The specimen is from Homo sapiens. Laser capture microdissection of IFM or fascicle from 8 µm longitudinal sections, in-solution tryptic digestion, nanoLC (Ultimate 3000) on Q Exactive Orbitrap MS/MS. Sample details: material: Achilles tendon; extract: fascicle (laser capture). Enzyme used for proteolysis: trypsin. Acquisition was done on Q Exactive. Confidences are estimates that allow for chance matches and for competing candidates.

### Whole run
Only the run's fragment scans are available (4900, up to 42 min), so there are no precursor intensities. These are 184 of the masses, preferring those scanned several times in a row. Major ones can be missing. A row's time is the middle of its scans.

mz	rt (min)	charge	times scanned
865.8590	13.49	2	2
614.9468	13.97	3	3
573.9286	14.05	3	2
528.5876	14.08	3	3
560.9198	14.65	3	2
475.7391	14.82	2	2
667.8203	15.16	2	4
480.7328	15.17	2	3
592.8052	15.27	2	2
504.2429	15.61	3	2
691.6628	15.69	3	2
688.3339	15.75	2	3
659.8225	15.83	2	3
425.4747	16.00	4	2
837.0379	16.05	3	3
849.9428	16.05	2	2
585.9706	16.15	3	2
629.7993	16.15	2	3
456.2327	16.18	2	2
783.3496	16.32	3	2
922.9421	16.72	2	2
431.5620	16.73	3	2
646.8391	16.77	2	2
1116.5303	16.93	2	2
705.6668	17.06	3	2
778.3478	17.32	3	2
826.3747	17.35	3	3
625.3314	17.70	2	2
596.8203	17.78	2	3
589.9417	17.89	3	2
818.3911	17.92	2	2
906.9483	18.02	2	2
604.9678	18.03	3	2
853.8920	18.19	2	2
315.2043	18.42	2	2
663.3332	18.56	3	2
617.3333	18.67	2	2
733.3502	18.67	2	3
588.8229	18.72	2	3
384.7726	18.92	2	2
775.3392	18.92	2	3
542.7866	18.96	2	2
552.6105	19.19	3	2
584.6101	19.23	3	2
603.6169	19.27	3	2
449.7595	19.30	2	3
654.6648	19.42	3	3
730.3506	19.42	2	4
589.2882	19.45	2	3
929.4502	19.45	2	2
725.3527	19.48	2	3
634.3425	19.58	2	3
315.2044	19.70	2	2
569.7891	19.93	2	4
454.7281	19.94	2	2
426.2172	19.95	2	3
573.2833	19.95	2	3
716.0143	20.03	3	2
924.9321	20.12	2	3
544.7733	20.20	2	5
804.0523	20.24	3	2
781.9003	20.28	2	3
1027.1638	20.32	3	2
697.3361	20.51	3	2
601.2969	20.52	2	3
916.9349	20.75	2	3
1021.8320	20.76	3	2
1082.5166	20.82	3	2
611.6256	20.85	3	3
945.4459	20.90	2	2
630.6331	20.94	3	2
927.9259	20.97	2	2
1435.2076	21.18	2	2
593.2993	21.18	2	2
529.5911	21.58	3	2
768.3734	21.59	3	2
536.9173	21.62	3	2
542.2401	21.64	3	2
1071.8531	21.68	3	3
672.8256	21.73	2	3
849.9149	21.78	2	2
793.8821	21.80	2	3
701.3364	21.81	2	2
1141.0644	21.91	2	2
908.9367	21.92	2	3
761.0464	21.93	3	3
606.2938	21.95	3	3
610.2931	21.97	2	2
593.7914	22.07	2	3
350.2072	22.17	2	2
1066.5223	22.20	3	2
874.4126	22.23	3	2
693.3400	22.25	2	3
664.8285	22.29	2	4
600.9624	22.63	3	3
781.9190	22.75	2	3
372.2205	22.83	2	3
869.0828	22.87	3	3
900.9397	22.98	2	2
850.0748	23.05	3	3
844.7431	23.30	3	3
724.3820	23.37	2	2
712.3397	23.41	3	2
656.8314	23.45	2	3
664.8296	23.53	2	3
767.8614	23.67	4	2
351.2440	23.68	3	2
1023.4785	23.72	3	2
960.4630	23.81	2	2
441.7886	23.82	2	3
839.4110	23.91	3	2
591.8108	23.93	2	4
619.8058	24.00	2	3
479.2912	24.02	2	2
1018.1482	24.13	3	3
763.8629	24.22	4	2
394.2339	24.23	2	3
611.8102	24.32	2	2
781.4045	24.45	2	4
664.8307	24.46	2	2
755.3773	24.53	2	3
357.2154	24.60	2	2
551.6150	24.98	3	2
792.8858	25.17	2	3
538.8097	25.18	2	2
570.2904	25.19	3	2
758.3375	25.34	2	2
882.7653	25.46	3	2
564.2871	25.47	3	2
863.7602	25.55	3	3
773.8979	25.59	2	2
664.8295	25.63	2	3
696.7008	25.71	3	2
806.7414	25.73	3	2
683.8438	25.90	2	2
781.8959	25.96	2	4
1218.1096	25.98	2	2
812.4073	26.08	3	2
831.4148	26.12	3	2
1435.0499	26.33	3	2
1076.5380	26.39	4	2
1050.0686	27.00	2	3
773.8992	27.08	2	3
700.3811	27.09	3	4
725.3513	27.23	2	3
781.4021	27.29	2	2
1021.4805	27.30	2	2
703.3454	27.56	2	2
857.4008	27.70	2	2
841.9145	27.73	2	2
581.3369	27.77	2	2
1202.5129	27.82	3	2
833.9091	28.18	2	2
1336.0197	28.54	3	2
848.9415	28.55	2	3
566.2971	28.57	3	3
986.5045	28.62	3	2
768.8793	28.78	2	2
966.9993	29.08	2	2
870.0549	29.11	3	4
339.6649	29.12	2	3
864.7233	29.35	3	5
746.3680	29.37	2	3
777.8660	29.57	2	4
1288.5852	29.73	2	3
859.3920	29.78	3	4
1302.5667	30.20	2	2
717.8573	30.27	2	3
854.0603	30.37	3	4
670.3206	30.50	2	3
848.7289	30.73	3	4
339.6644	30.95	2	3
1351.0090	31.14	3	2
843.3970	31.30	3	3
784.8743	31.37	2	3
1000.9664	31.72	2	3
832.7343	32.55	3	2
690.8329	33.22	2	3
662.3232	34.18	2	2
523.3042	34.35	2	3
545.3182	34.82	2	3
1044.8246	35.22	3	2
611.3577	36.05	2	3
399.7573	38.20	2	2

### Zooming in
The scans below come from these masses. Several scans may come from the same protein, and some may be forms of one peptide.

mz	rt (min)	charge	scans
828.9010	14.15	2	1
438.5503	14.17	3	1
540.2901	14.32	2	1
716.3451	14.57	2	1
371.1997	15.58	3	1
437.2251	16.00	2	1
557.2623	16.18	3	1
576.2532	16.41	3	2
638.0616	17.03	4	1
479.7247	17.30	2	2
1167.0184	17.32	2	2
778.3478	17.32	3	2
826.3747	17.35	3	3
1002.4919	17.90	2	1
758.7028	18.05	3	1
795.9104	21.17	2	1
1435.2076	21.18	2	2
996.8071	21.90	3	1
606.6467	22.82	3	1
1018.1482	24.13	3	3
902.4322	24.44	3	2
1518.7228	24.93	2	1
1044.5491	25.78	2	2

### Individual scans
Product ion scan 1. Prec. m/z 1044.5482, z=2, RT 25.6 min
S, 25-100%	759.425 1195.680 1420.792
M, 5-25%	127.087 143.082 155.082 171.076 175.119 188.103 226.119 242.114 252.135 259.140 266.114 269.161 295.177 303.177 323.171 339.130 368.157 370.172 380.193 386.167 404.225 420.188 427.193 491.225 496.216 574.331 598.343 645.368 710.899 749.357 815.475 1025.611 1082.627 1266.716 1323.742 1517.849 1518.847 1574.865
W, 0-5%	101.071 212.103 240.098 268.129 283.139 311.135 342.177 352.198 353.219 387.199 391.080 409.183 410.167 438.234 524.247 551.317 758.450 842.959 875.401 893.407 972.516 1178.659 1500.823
Ranked matches:
1) GSP[+15.9949]GAQGPPGAP[+15.9949]GPLGIAGITGAR [75%]
2) something else [25%]
Source protein: Collagen alpha-1(III) chain (COL3A1, P02461), if the peptide is right
Marked peaks: 175.119: y1, 303.177: y3, 404.225: y4, 574.331: y6, 645.368: y7, 758.450: y8, 815.475: y9, 1025.611: y11, 1082.627: y12, 1195.680: y13, 598.343: y13++, 1266.716: y14, 1323.742: y15, 1420.792: y16, 710.899: y16++, 1517.849: y17, 759.425: y17++, 1574.865: y18, 972.516: y22++, 386.167: b5, 893.407: b11, 387.199: y4-NH3, 1178.659: y13-NH3, 1500.823: y17-NH3, 842.959: y19-H2O++, 240.098: b3-H2O, 368.157: b5-H2O, 496.216: b6-H2O, 875.401: b11-H2O, 127.087: internal-GP-CO, 143.082: internal-P[+15.9949]G-CO, 155.082: internal-GP, 171.076: internal-P[+15.9949]G, 226.119: internal-PGA, 242.114: internal-P[+15.9949]GA, 252.135: internal-GPP, 268.129: internal-P[+15.9949]GP, 283.139: internal-QGP, 323.171: internal-PPGA, 370.172: internal-P[+15.9949]GAQ, 380.193: internal-QGPP, 427.193: internal-P[+15.9949]GAQG, 438.234: internal-P[+15.9949]GPLG, 524.247: internal-P[+15.9949]GAQGP, 551.317: internal-P[+15.9949]GPLGI, 101.071: immonium Q, 1518.847: y17 isotope

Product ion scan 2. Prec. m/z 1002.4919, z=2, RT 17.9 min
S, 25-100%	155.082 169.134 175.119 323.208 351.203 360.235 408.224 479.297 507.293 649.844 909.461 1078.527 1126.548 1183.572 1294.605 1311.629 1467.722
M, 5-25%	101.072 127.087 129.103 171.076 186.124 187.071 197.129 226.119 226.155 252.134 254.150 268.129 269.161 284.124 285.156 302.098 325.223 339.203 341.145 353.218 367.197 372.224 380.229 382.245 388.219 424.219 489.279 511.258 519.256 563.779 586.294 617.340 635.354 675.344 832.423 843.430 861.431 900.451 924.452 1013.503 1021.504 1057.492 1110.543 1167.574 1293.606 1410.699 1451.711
Ranked matches:
1) GEPGPVGVQGP[+15.9949]P[+15.9949]GPAGEEGKR [75%]
2) something else [25%]
Source protein: Collagen alpha-1(I) chain (COL1A1, P02452), if the peptide is right
Marked peaks: 175.119: y1, 360.235: y3, 489.279: y4, 675.344: y6, 843.430: y8, 900.451: y9, 1013.503: y10, 1126.548: y11, 563.779: y11++, 1183.572: y12, 1311.629: y13, 1410.699: y14, 1467.722: y15, 832.423: y17++, 909.461: y19++, 187.071: b2, 284.124: b3, 341.145: b4, 1294.605: y13-NH3, 519.256: b6-H2O, 127.087: internal-PG-CO, 155.082: internal-PG, 169.134: internal-PV-CO, 171.076: internal-GP[+15.9949], 186.124: internal-GK, 197.129: internal-PV, 226.119: internal-GPA, 252.134: internal-PGP, 254.150: internal-GPV, 268.129: internal-P[+15.9949]GP, 285.156: internal-GVQ, 351.203: internal-PGPV, 353.218: internal-PVGV, 408.224: internal-PGPVG, 507.293: internal-PGPVGV, 101.072: immonium Q

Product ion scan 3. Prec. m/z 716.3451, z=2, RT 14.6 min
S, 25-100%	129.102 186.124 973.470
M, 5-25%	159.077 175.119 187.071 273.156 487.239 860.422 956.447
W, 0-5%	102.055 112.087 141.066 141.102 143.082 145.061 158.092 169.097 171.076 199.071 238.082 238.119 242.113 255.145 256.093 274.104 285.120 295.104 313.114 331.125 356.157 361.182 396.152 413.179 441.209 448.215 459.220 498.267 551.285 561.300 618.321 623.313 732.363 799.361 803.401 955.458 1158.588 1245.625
Ranked matches:
1) GESGKP[+15.9949]GANGLSGER [90%]
Source protein: Collagen alpha-1(III) chain (COL3A1, P02461)
Marked peaks: 175.119: y1, 361.182: y3, 448.215: y4, 561.300: y5, 618.321: y6, 732.363: y7, 803.401: y8, 860.422: y9, 973.470: y10, 487.239: y10++, 551.285: y11++, 1158.588: y12, 1245.625: y13, 623.313: y13++, 187.071: b2, 274.104: b3, 331.125: b4, 459.220: b5, 158.092: y1-NH3, 955.458: y10-H2O, 956.447: y10-NH3, 256.093: b3-H2O, 313.114: b4-H2O, 441.209: b5-H2O, 159.077: a2, 143.082: internal-P[+15.9949]G-CO, 145.061: internal-SG, 171.076: internal-P[+15.9949]G, 186.124: internal-GK, 242.113: internal-P[+15.9949]GA, 255.145: internal-SGK-H2O, 273.156: internal-SGK, 356.157: internal-P[+15.9949]GAN, 413.179: internal-P[+15.9949]GANG, 102.055: immonium E, 112.087: immonium R-NH3

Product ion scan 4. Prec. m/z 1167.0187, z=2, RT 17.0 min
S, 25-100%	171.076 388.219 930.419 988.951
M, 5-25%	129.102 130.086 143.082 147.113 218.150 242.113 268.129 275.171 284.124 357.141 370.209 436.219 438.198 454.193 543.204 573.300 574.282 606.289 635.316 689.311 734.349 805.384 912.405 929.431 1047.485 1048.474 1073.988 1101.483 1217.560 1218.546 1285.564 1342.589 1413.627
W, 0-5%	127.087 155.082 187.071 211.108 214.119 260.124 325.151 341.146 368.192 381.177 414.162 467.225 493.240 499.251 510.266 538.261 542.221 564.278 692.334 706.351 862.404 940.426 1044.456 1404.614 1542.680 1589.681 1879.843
Ranked matches:
1) QQPPHGGGGGGGGGGGAAMDPASSGPSK [60%]
2) something else [40%]
Source protein: Forkhead box protein F1 (FOXF1, Q12946), if the peptide is right
Marked peaks: 147.113: y1, 388.219: y4, 1047.485: y11, 930.419: b11, 1044.456: b13, 1101.483: b14, 129.102: y1-H2O, 130.086: y1-NH3, 370.209: y4-H2O, 912.405: b11-H2O, 242.113: internal-SGP, 284.124: internal-DPA

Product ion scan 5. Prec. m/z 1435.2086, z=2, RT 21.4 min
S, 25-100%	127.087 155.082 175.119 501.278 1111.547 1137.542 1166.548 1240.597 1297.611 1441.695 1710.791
Ranked matches:
1) GLTGPIGPP[+15.9949]GPAGAP[+15.9949]GDKGESGPSGPAGPTGAR [35%]
2) something else [65%]
Source protein: Collagen alpha-1(I) chain (COL1A1, P02452), if the peptide is right
Marked peaks: 175.119: y1, 501.278: y5, 1111.547: y13, 1240.597: y14, 1297.611: y15, 1710.791: y19, 1137.542: y26++, 127.087: internal-GP-CO, 155.082: internal-GP

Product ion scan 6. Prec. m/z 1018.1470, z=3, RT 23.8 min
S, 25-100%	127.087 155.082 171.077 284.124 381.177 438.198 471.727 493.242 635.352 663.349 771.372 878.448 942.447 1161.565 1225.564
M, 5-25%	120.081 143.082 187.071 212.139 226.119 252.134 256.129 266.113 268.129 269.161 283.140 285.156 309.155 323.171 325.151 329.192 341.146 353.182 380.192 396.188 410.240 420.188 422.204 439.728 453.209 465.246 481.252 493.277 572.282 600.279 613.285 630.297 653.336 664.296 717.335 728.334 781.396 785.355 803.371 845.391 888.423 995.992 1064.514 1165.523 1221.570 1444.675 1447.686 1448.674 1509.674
Ranked matches:
1) GLP[+15.9949]GPPGAP[+15.9949]GPQGFQGPPGEPGEPGASGPM[+15.9949]GPR [20%]
2) GLP[+15.9949]GPPGAP[+15.9949]GPQGFQGPPGEPGEPGASGP[+15.9949]MGPR [15%]
3) something else [65%]
The site of the modification is ambiguous.
Source protein: Collagen alpha-1(I) chain (COL1A1, P02452), if the peptide is right
Marked peaks (top candidate): 329.192: y3, 630.297: y6, 717.335: y7, 845.391: y9, 942.447: y10, 471.727: y10++, 1225.564: y13, 613.285: y13++, 803.371: y17++, 663.349: b8, 1447.686: b16, 653.336: y7-CH4SO, 781.396: y9-CH4SO, 878.448: y10-CH4SO, 439.728: y10-CH4SO++, 1064.514: y12-CH4SO, 1161.565: y13-CH4SO, 1444.675: y16-CH4SO, 771.372: y17-CH4SO++, 323.171: b4-H2O, 635.352: a8, 226.119: internal-PGA, 252.134: internal-GPP, 266.113: internal-PGE-H2O, 268.129: internal-P[+15.9949]GP, 283.140: internal-GPQ, 284.124: internal-PGE, 309.155: internal-GPPG, 341.146: internal-GEPG, 380.192: internal-QGPP, 381.177: internal-PPGE, 396.188: internal-P[+15.9949]GPQ, 422.204: internal-P[+15.9949]GPPG, 438.198: internal-PGEPG, 453.209: internal-P[+15.9949]GPQG, 493.242: internal-P[+15.9949]GPPGA, 600.279: internal-P[+15.9949]GPQGF, 120.081: immonium F

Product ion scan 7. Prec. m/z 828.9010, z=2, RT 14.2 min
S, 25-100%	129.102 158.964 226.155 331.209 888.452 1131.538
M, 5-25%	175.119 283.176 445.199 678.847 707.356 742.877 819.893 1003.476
Ranked matches:
1) GDAGPKGADGSP[+15.9949]GKDGVR [35%]
2) something else [65%]
Source protein: Collagen alpha-1(I) chain (COL1A1, P02452), if the peptide is right
Marked peaks: 175.119: y1, 331.209: y3, 888.452: y9, 1003.476: y10, 1131.538: y12, 678.847: y14++, 707.356: y15++, 742.877: y16++, 819.893: prec-H2O++, 226.155: internal-PK, 283.176: internal-GPK

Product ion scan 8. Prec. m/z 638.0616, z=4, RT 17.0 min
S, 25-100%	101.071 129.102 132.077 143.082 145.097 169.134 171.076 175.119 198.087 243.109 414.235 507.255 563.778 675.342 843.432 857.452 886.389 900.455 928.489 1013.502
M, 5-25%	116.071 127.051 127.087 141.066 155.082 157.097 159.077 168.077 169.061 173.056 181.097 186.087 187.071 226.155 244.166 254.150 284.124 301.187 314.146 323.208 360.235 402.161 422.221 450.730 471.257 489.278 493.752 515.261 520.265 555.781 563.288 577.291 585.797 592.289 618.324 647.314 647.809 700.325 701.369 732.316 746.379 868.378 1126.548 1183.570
Ranked matches: no confident match

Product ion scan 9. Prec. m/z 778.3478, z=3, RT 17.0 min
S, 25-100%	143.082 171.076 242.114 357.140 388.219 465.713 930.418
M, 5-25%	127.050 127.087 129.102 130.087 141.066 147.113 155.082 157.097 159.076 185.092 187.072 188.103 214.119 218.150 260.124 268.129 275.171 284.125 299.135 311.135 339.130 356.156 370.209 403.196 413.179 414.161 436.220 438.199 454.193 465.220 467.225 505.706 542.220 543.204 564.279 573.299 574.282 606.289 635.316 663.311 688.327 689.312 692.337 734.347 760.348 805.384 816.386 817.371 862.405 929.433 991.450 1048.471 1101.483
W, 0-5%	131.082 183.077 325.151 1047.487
Ranked matches:
1) QQPPHGGGGGGGGGGGAAMDPASSGPSK [60%]
2) something else [40%]
Source protein: Forkhead box protein F1 (FOXF1, Q12946), if the peptide is right
Marked peaks: 147.113: y1, 388.219: y4, 1047.487: y11, 930.418: b11, 465.713: b11++, 1101.483: b14, 129.102: y1-H2O, 130.087: y1-NH3, 157.097: y3-H2O++, 370.209: y4-H2O, 242.114: internal-SGP, 284.125: internal-DPA

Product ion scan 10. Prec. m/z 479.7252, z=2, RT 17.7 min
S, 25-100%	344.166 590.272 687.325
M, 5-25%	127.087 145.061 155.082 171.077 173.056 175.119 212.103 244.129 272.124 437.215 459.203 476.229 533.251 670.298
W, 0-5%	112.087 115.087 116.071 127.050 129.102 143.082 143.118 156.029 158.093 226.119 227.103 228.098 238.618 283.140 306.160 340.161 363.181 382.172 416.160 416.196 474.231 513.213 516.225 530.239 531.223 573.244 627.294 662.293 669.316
Ranked matches:
1) DGVPGGP[+15.9949]GMR [90%]
Source protein: Collagen alpha-1(III) chain (COL3A1, P02461)
Marked peaks: 175.119: y1, 306.160: y2, 363.181: y3, 476.229: y4, 533.251: y5, 590.272: y6, 687.325: y7, 344.166: y7++, 173.056: b2, 272.124: b3, 158.093: y1-NH3, 459.203: y4-NH3, 516.225: y5-NH3, 573.244: y6-NH3, 670.298: y7-NH3, 145.061: a2, 244.129: a3, 127.087: internal-PG-CO, 143.082: internal-GP[+15.9949]-CO, 155.082: internal-PG, 171.077: internal-GP[+15.9949], 212.103: internal-PGG, 228.098: internal-GGP[+15.9949], 382.172: internal-PGGP[+15.9949]G, 513.213: internal-PGGP[+15.9949]GM, 112.087: immonium R-NH3

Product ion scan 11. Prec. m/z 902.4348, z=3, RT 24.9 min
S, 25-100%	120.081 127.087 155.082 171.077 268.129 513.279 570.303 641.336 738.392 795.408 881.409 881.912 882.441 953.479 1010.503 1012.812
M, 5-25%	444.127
Ranked matches:
1) GFTGLQGLP[+15.9949]GPP[+15.9949]GPSGDQGASGPAGPSGPR [35%]
2) something else [65%]
Source protein: Collagen alpha-1(II) chain (COL2A1, P02458), if the peptide is right
Marked peaks: 513.279: y5, 570.303: y6, 641.336: y7, 738.392: y8, 795.408: y9, 882.441: y10, 953.479: y11, 1010.503: y12, 881.409: y20++, 127.087: internal-GP-CO, 155.082: internal-GP, 171.077: internal-P[+15.9949]G, 268.129: internal-P[+15.9949]GP, 120.081: immonium F, 881.912: y20++ isotope

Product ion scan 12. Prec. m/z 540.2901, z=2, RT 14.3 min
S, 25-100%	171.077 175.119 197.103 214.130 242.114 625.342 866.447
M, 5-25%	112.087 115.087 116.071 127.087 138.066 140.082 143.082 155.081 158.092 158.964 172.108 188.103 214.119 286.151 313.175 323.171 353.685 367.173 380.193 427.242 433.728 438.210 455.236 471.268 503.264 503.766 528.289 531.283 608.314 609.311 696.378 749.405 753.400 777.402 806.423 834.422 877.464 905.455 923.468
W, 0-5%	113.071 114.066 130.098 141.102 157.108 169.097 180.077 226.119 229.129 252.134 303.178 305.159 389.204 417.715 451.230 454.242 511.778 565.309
Ranked matches:
1) GRP[+15.9949]GAPGPAGAR [90%]
Source protein: Collagen alpha-1(I) chain (COL1A1, P02452)
Marked peaks: 175.119: y1, 303.178: y3, 471.268: y5, 528.289: y6, 625.342: y7, 313.175: y7++, 696.378: y8, 753.400: y9, 866.447: y10, 433.728: y10++, 511.778: y11++, 214.130: b2, 455.236: b5, 609.311: b7, 305.159: b7++, 353.685: b8++, 777.402: b9, 389.204: b9++, 834.422: b10, 417.715: b10++, 905.455: b11, 157.108: y1-H2O, 158.092: y1-NH3, 229.129: y2-NH3, 286.151: y3-NH3, 454.242: y5-NH3, 608.314: y7-NH3, 503.264: y11-NH3++, 197.103: b2-NH3, 367.173: b4-NH3, 438.210: b5-NH3, 427.242: a5, 749.405: a9, 806.423: a10, 877.464: a11, 531.283: prec-H2O++, 127.087: internal-PG-CO, 141.102: internal-AP-CO, 143.082: internal-P[+15.9949]G-CO, 155.081: internal-PG, 169.097: internal-AP, 171.077: internal-P[+15.9949]G, 226.119: internal-GAP, 242.114: internal-P[+15.9949]GA, 252.134: internal-PGP, 323.171: internal-APGP, 380.193: internal-PGPAG, 451.230: internal-PGPAGA, 112.087: immonium R-NH3, 503.766: y11-NH3++ isotope

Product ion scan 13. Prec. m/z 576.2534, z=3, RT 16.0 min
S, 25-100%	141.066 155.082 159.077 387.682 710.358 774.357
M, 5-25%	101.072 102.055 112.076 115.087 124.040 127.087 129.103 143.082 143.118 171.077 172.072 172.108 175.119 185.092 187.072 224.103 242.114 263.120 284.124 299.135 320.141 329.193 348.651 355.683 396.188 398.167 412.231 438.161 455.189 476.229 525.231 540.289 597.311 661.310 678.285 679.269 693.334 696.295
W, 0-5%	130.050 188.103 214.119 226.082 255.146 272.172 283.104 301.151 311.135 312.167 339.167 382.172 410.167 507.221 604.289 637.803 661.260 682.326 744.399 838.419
Ranked matches:
1) GEPGSPGENGAP[+15.9949]GQM[+15.9949]GPR [85%]
2) something else [15%]
Source protein: Collagen alpha-1(I) chain (COL1A1, P02452)
Marked peaks: 175.119: y1, 272.172: y2, 329.193: y3, 476.229: y4, 604.289: y5, 661.310: y6, 774.357: y7, 387.682: y7++, 187.072: b2, 284.124: b3, 525.231: b6, 255.146: y2-NH3, 312.167: y3-NH3, 412.231: y4-CH4SO, 540.289: y5-CH4SO, 597.311: y6-CH4SO, 710.358: y7-CH4SO, 355.683: y7-CH4SO++, 838.419: y9-CH4SO, 410.167: b5-H2O, 507.221: b6-H2O, 159.077: a2, 224.103: internal-PGS-H2O, 242.114: internal-PGS, 299.135: internal-P[+15.9949]GQ, 339.167: internal-PGSP, 396.188: internal-PGSPG, 398.167: internal-PGEN, 455.189: internal-PGENG, 101.072: immonium Q, 102.055: immonium E

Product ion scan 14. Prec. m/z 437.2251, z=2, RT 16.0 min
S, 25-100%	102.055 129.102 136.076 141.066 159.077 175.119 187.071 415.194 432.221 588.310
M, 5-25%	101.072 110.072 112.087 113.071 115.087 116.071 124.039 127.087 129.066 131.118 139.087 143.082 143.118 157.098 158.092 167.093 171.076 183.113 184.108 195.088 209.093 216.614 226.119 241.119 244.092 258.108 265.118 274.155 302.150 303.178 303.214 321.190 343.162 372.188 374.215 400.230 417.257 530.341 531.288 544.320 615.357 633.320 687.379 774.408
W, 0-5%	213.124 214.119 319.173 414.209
Ranked matches:
1) GEVGVP[+15.9949]GSR [90%]
Source protein: Collagen alpha-2(XI) chain (COL11A2, P13942)
Marked peaks: 175.119: y1, 319.173: y3, 432.221: y4, 216.614: y4++, 531.288: y5, 588.310: y6, 687.379: y7, 187.071: b2, 343.162: b4, 158.092: y1-NH3, 302.150: y3-NH3, 414.209: y4-H2O, 415.194: y4-NH3, 159.077: a2, 129.102: internal-VG-CO, 143.082: internal-P[+15.9949]G-CO, 157.098: internal-VG, 171.076: internal-P[+15.9949]G, 213.124: internal-VP[+15.9949], 258.108: internal-P[+15.9949]GS, 102.055: immonium E, 112.087: immonium R-NH3

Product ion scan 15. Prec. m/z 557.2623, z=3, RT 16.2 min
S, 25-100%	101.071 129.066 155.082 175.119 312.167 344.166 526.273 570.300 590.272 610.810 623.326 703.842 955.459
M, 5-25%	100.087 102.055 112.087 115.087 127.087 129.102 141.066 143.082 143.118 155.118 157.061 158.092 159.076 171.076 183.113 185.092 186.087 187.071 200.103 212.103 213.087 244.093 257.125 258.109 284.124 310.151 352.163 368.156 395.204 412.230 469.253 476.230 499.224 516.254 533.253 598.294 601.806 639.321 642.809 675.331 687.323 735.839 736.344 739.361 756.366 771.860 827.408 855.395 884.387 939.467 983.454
Against scan 10, the neutral mass is about 711.33 Da heavier. Shared peaks include that scan's y1, y4, y5, y6, y7 and y7++. Moved by the same mass: that scan's b2 to 884.387 (b10 here), b3 to 983.454 (b11 here).
Ranked matches:
1) GAAGEP[+15.9949]GRDGVPGGP[+15.9949]GMR [65%]
2) something else [35%]
Source protein: Collagen alpha-1(III) chain (COL3A1, P02461), if the peptide is right
Marked peaks: 175.119: y1, 476.230: y4, 533.253: y5, 590.272: y6, 687.323: y7, 344.166: y7++, 642.809: y13++, 735.839: y15++, 129.066: b2, 200.103: b3, 257.125: b4, 884.387: b10, 983.454: b11, 158.092: y1-NH3, 368.156: b5-H2O, 101.071: a2, 955.459: a11, 212.103: internal-PGG, 258.109: internal-AGE, 499.224: internal-P[+15.9949]GRDG, 598.294: internal-P[+15.9949]GRDGV, 102.055: immonium E, 112.087: immonium R-NH3, 736.344: y15++ isotope

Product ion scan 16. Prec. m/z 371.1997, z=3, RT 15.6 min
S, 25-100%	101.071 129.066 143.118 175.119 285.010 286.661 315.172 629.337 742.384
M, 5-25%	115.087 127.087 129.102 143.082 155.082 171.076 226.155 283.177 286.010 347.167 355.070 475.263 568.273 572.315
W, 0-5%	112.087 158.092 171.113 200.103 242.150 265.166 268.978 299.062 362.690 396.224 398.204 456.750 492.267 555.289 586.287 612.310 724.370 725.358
Ranked matches:
1) GAAGLP[+15.9949]GPKGDR [45%]
2) GAAGIP[+15.9949]GPKGDR [45%]
The sequence fits with Ile and with Leu.
Source protein: Collagen alpha-1(I) chain (COL1A1, P02452)
Marked peaks (top candidate): 175.119: y1, 347.167: y3, 475.263: y4, 572.315: y5, 286.661: y5++, 629.337: y6, 315.172: y6++, 742.384: y7, 456.750: y9++, 492.267: y10++, 129.066: b2, 200.103: b3, 158.092: y1-NH3, 555.289: y5-NH3, 612.310: y6-NH3, 724.370: y7-H2O, 725.358: y7-NH3, 362.690: y7-H2O++, 101.071: a2, 115.087: internal-AA-CO, 127.087: internal-GP-CO, 143.082: internal-AA, 143.118: internal-GL-CO, 155.082: internal-GP, 171.076: internal-P[+15.9949]G, 171.113: internal-GL, 226.155: internal-PK, 242.150: internal-AGL, 283.177: internal-GPK, 396.224: internal-P[+15.9949]GPK, 398.204: internal-PKGD, 568.273: internal-P[+15.9949]GPKGD, 112.087: immonium R-NH3

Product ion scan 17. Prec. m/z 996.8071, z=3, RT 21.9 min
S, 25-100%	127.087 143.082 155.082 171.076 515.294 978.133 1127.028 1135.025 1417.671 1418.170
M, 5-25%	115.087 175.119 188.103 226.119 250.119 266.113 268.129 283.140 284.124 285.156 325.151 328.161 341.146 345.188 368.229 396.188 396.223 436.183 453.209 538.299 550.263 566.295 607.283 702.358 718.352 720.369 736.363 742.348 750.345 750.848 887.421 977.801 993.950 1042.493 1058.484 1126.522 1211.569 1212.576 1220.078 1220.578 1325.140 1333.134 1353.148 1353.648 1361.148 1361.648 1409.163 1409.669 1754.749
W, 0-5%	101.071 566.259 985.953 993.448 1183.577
Ranked matches:
1) GPP[+15.9949]GPQGLP[+15.9949]GLAGTAGEP[+15.9949]GRDGNP[+15.9949]GSDGLP[+15.9949]GR [35%]
2) something else [65%]
Source protein: Collagen alpha-1(III) chain (COL3A1, P02461), if the peptide is right
Marked peaks: 175.119: y1, 345.188: y3, 515.294: y5, 887.421: y9, 1058.484: y11, 750.345: y15++, 993.448: y21++, 1135.025: y24++, 1220.078: y26++, 1361.148: y29++, 1417.671: y30++, 977.801: y31+++, 155.082: b2, 268.129: b3, 325.151: b4, 550.263: b6, 607.283: b7, 720.369: b8, 328.161: y3-NH3, 1126.522: y24-NH3++, 1211.569: y26-NH3++, 1409.163: y30-NH3++, 250.119: b3-H2O, 702.358: b8-H2O, 1042.493: b23-H2O++, 127.087: a2, 143.082: internal-P[+15.9949]G-CO, 171.076: internal-P[+15.9949]G, 226.119: internal-PQ, 283.140: internal-GPQ, 396.188: internal-P[+15.9949]GPQ, 396.223: internal-PQGL, 453.209: internal-P[+15.9949]GPQG, 566.295: internal-P[+15.9949]GPQGL, 101.071: immonium Q, 750.848: y15++ isotope, 978.133: y31+++ isotope, 993.950: y21++ isotope, 1220.578: y26++ isotope, 1361.648: y29++ isotope, 1409.669: y30-NH3++ isotope, 1418.170: y30++ isotope

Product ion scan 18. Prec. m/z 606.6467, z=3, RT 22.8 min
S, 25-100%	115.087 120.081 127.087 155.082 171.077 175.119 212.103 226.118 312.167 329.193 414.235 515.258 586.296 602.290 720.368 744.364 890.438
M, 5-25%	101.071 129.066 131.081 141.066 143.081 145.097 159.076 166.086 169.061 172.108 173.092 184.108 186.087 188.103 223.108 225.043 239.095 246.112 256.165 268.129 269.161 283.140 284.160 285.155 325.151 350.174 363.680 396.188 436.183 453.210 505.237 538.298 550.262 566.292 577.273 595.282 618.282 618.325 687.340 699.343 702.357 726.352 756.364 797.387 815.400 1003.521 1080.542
Ranked matches:
1) GPP[+15.9949]GPQGLP[+15.9949]GLAGTAGEPGR [35%]
2) something else [65%]
Source protein: Collagen alpha-1(III) chain (COL3A1, P02461), if the peptide is right
Marked peaks: 175.119: y1, 329.193: y3, 515.258: y5, 586.296: y6, 687.340: y7, 744.364: y8, 815.400: y9, 155.082: b2, 268.129: b3, 325.151: b4, 550.262: b6, 720.368: b8, 890.438: b10, 1003.521: b11, 312.167: y3-NH3, 726.352: y8-H2O, 363.680: y8-H2O++, 797.387: y9-H2O, 1080.542: y12-H2O, 702.357: b8-H2O, 127.087: a2, 129.066: internal-AG, 131.081: internal-GT-CO, 141.066: internal-GT-H2O, 143.081: internal-P[+15.9949]G-CO, 145.097: internal-TA-CO, 159.076: internal-GT, 171.077: internal-P[+15.9949]G, 173.092: internal-TA, 186.087: internal-QG, 226.118: internal-PQ, 283.140: internal-GPQ, 284.160: internal-GLP[+15.9949], 396.188: internal-P[+15.9949]GPQ, 453.210: internal-P[+15.9949]GPQG, 566.292: internal-P[+15.9949]GPQGL, 101.071: immonium Q

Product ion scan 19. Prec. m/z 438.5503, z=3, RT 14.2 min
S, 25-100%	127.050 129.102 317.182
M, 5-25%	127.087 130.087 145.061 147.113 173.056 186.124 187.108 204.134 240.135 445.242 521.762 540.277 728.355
Ranked matches:
1) GDVGEKGPEGAP[+15.9949]GK [90%]
Source protein: Collagen alpha-1(II) chain (COL2A1, P02458)
Marked peaks: 147.113: y1, 204.134: y2, 317.182: y3, 445.242: y5, 728.355: y8, 521.762: y11++, 173.056: b2, 129.102: y1-H2O, 130.087: y1-NH3, 186.124: y2-H2O, 187.108: y2-NH3, 145.061: a2

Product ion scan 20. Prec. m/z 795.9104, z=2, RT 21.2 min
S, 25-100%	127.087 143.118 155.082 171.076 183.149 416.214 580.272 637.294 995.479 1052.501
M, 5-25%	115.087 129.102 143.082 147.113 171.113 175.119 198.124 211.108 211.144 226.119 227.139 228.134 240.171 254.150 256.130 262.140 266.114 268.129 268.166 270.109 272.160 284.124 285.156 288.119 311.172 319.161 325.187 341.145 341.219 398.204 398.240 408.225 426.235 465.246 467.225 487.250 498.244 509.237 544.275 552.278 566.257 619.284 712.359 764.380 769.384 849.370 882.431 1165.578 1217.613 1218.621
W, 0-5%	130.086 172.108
Ranked matches:
1) GLTGPIGP[+15.9949]P[+15.9949]GPAGAPGDK [90%]
Source protein: Collagen alpha-1(I) chain (COL1A1, P02452)
Marked peaks: 147.113: y1, 262.140: y2, 319.161: y3, 416.214: y4, 487.250: y5, 544.275: y6, 712.359: y8, 769.384: y9, 882.431: y10, 995.479: y11, 498.244: y11++, 1052.501: y12, 1165.578: y13, 171.113: b2, 272.160: b3, 426.235: b5, 129.102: y1-H2O, 130.086: y1-NH3, 398.204: y4-H2O, 254.150: b3-H2O, 311.172: b4-H2O, 408.225: b5-H2O, 143.118: a2, 398.240: a5, 127.087: internal-GP-CO, 143.082: internal-GP[+15.9949]-CO, 155.082: internal-GP, 171.076: internal-GP[+15.9949], 183.149: internal-PI-CO, 211.144: internal-PI, 226.119: internal-GPA, 256.130: internal-TGP, 268.129: internal-P[+15.9949]GP, 268.166: internal-GPI, 270.109: internal-PGD, 284.124: internal-GP[+15.9949]P[+15.9949], 325.187: internal-GPIG, 341.145: internal-GP[+15.9949]P[+15.9949]G, 467.225: internal-P[+15.9949]GPAGA, 509.237: internal-P[+15.9949]P[+15.9949]GPAG

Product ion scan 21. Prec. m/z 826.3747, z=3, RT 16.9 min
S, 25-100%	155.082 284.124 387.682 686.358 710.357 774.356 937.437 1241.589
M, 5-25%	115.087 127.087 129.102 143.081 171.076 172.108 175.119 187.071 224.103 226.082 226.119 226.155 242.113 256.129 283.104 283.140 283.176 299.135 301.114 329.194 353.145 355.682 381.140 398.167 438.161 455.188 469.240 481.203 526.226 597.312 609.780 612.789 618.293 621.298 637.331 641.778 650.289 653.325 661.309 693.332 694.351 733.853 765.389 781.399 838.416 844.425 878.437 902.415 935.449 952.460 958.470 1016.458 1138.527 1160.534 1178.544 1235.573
Ranked matches:
1) GDAGPAGPKGEPGSPGENGAP[+15.9949]GQM[+15.9949]GPR [40%]
2) something else [60%]
Source protein: Collagen alpha-1(I) chain (COL1A1, P02452), if the peptide is right
Marked peaks: 175.119: y1, 329.194: y3, 661.309: y6, 774.356: y7, 387.682: y7++, 902.415: y9, 1016.458: y10, 650.289: y13++, 301.114: b4, 398.167: b5, 526.226: b7, 937.437: b11, 1178.544: b14, 597.312: y6-CH4SO, 710.357: y7-CH4SO, 355.682: y7-CH4SO++, 781.399: y8-CH4SO, 838.416: y9-CH4SO, 952.460: y10-CH4SO, 1138.527: y12-CH4SO, 1235.573: y13-CH4SO, 618.293: y13-CH4SO++, 641.778: y13-NH3++, 226.082: b3-H2O, 283.104: b4-H2O, 1160.534: b14-H2O, 224.103: internal-PGS-H2O, 226.119: internal-AGP, 242.113: internal-PGS, 283.140: internal-GPAG, 283.176: internal-GPK, 284.124: internal-GEP, 299.135: internal-P[+15.9949]GQ, 455.188: internal-PGENG

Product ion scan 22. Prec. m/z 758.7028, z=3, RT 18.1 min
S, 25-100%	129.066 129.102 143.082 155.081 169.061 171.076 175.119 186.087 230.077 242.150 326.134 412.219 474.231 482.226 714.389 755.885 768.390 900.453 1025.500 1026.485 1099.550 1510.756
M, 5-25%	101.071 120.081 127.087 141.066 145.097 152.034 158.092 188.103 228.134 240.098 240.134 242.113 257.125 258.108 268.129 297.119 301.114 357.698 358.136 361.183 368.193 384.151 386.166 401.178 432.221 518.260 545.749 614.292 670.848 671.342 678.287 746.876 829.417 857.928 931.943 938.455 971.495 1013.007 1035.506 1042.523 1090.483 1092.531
Ranked matches:
1) GQAGVM[+15.9949]GFP[+15.9949]GP[+15.9949]KGAAGEPGKAGER [75%]
2) something else [25%]
Source protein: Collagen alpha-1(I) chain (COL1A1, P02452), if the peptide is right
Marked peaks: 175.119: y1, 361.183: y3, 432.221: y4, 714.389: y7, 357.698: y7++, 900.453: y9, 971.495: y10, 1042.523: y11, 1099.550: y12, 670.848: y14++, 1510.756: y16, 755.885: y16++, 829.417: y17++, 857.928: y18++, 186.087: b2, 257.125: b3, 1025.500: y11-NH3, 746.876: y16-H2O++, 169.061: b2-NH3, 240.098: b3-NH3, 297.119: b4-NH3, 158.092: a2, 127.087: internal-PG-CO, 129.066: internal-AG, 143.082: internal-AA, 155.081: internal-PG, 171.076: internal-P[+15.9949]G, 228.134: internal-AGV, 242.150: internal-P[+15.9949]K, 258.108: internal-AGE, 412.219: internal-P[+15.9949]GP[+15.9949]K, 101.071: immonium Q, 120.081: immonium F

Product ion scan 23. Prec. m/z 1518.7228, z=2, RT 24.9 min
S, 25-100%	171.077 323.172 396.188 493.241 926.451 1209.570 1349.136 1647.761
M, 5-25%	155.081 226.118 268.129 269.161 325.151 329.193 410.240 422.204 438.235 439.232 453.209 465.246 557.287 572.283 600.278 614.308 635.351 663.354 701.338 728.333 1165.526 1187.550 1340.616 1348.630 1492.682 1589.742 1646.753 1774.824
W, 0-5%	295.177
Ranked matches:
1) GLP[+15.9949]GPPGAP[+15.9949]GPQGFQGPPGEPGEPGASGPMGPR [35%]
2) something else [65%]
Source protein: Collagen alpha-1(I) chain (COL1A1, P02452), if the peptide is right
Marked peaks: 329.193: y3, 557.287: y5, 614.308: y6, 701.338: y7, 926.451: y10, 1209.570: y13, 1492.682: y16, 1589.742: y17, 1646.753: y18, 1774.824: y19, 1187.550: y25++, 1348.630: y29++, 438.235: b5, 323.172: b4-H2O, 410.240: a5, 155.081: internal-GP, 171.077: internal-P[+15.9949]G, 226.118: internal-PQ, 268.129: internal-P[+15.9949]GP, 396.188: internal-P[+15.9949]GPQ, 422.204: internal-P[+15.9949]GPPG, 453.209: internal-P[+15.9949]GPQG, 493.241: internal-P[+15.9949]GPPGA, 600.278: internal-P[+15.9949]GPQGF, 1349.136: y29++ isotope, 1647.761: y18 isotope

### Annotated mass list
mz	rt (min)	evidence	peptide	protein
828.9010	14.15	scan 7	GDAGPKGADGSP[+15.9949]GKDGVR (only a guess)	COL1A1, if the peptide is right
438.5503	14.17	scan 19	GDVGEKGPEGAP[+15.9949]GK	COL2A1
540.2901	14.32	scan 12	GRP[+15.9949]GAPGPAGAR	COL1A1
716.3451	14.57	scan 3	GESGKP[+15.9949]GANGLSGER	COL3A1
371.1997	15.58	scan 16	GAAGLP[+15.9949]GPKGDR (I or L uncertain)	COL1A1
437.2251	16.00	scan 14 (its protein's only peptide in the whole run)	GEVGVP[+15.9949]GSR	COL11A2 (rests on one peptide)
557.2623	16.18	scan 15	GAAGEP[+15.9949]GRDGVPGGP[+15.9949]GMR (uncertain)	COL3A1, if the peptide is right
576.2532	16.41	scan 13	GEPGSPGENGAP[+15.9949]GQM[+15.9949]GPR	COL1A1
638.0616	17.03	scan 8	not assigned	-
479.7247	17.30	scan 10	DGVPGGP[+15.9949]GMR	COL3A1
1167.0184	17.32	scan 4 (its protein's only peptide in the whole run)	QQPPHGGGGGGGGGGGAAMDPASSGPSK (uncertain)	FOXF1, if the peptide is right (rests on one peptide)
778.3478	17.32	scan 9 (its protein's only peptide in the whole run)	QQPPHGGGGGGGGGGGAAMDPASSGPSK (uncertain)	FOXF1, if the peptide is right (rests on one peptide)
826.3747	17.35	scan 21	GDAGPAGPKGEPGSPGENGAP[+15.9949]GQM[+15.9949]GPR (only a guess)	COL1A1, if the peptide is right
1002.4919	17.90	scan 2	GEPGPVGVQGP[+15.9949]P[+15.9949]GPAGEEGKR (uncertain)	COL1A1, if the peptide is right
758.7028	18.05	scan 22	GQAGVM[+15.9949]GFP[+15.9949]GP[+15.9949]KGAAGEPGKAGER (uncertain)	COL1A1, if the peptide is right
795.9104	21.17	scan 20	GLTGPIGP[+15.9949]P[+15.9949]GPAGAPGDK	COL1A1
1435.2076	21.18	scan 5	GLTGPIGPP[+15.9949]GPAGAP[+15.9949]GDKGESGPSGPAGPTGAR (only a guess)	COL1A1, if the peptide is right
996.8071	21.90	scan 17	GPP[+15.9949]GPQGLP[+15.9949]GLAGTAGEP[+15.9949]GRDGNP[+15.9949]GSDGLP[+15.9949]GR (only a guess)	COL3A1, if the peptide is right
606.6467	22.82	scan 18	GPP[+15.9949]GPQGLP[+15.9949]GLAGTAGEPGR (only a guess)	COL3A1, if the peptide is right
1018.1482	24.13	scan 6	GLP[+15.9949]GPPGAP[+15.9949]GPQGFQGPPGEPGEPGASGPM[+15.9949]GPR (only a guess)	COL1A1, if the peptide is right
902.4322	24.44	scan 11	GFTGLQGLP[+15.9949]GPP[+15.9949]GPSGDQGASGPAGPSGPR (only a guess)	COL2A1, if the peptide is right
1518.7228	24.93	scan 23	GLP[+15.9949]GPPGAP[+15.9949]GPQGFQGPPGEPGEPGASGPMGPR (only a guess)	COL1A1, if the peptide is right
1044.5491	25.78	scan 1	GSP[+15.9949]GAQGPPGAP[+15.9949]GPLGIAGITGAR (uncertain)	COL3A1, if the peptide is right

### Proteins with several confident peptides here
- Scans 3 and 10: 2 peptides of Collagen alpha-1(III) chain (COL3A1, P02461). These scans cover residues 527-536 and 978-992 of its 1466 residues. Scans 1, 15, 17 and 18 may belong here too.
- Scans 12, 13, 16 and 20: 4 peptides of Collagen alpha-1(I) chain (COL1A1, P02452). These scans cover residues 287-304, 311-322, 734-745 and 764-781 of its 1464 residues. Scans 2, 5, 6, 7, 21, 22 and 23 may belong here too.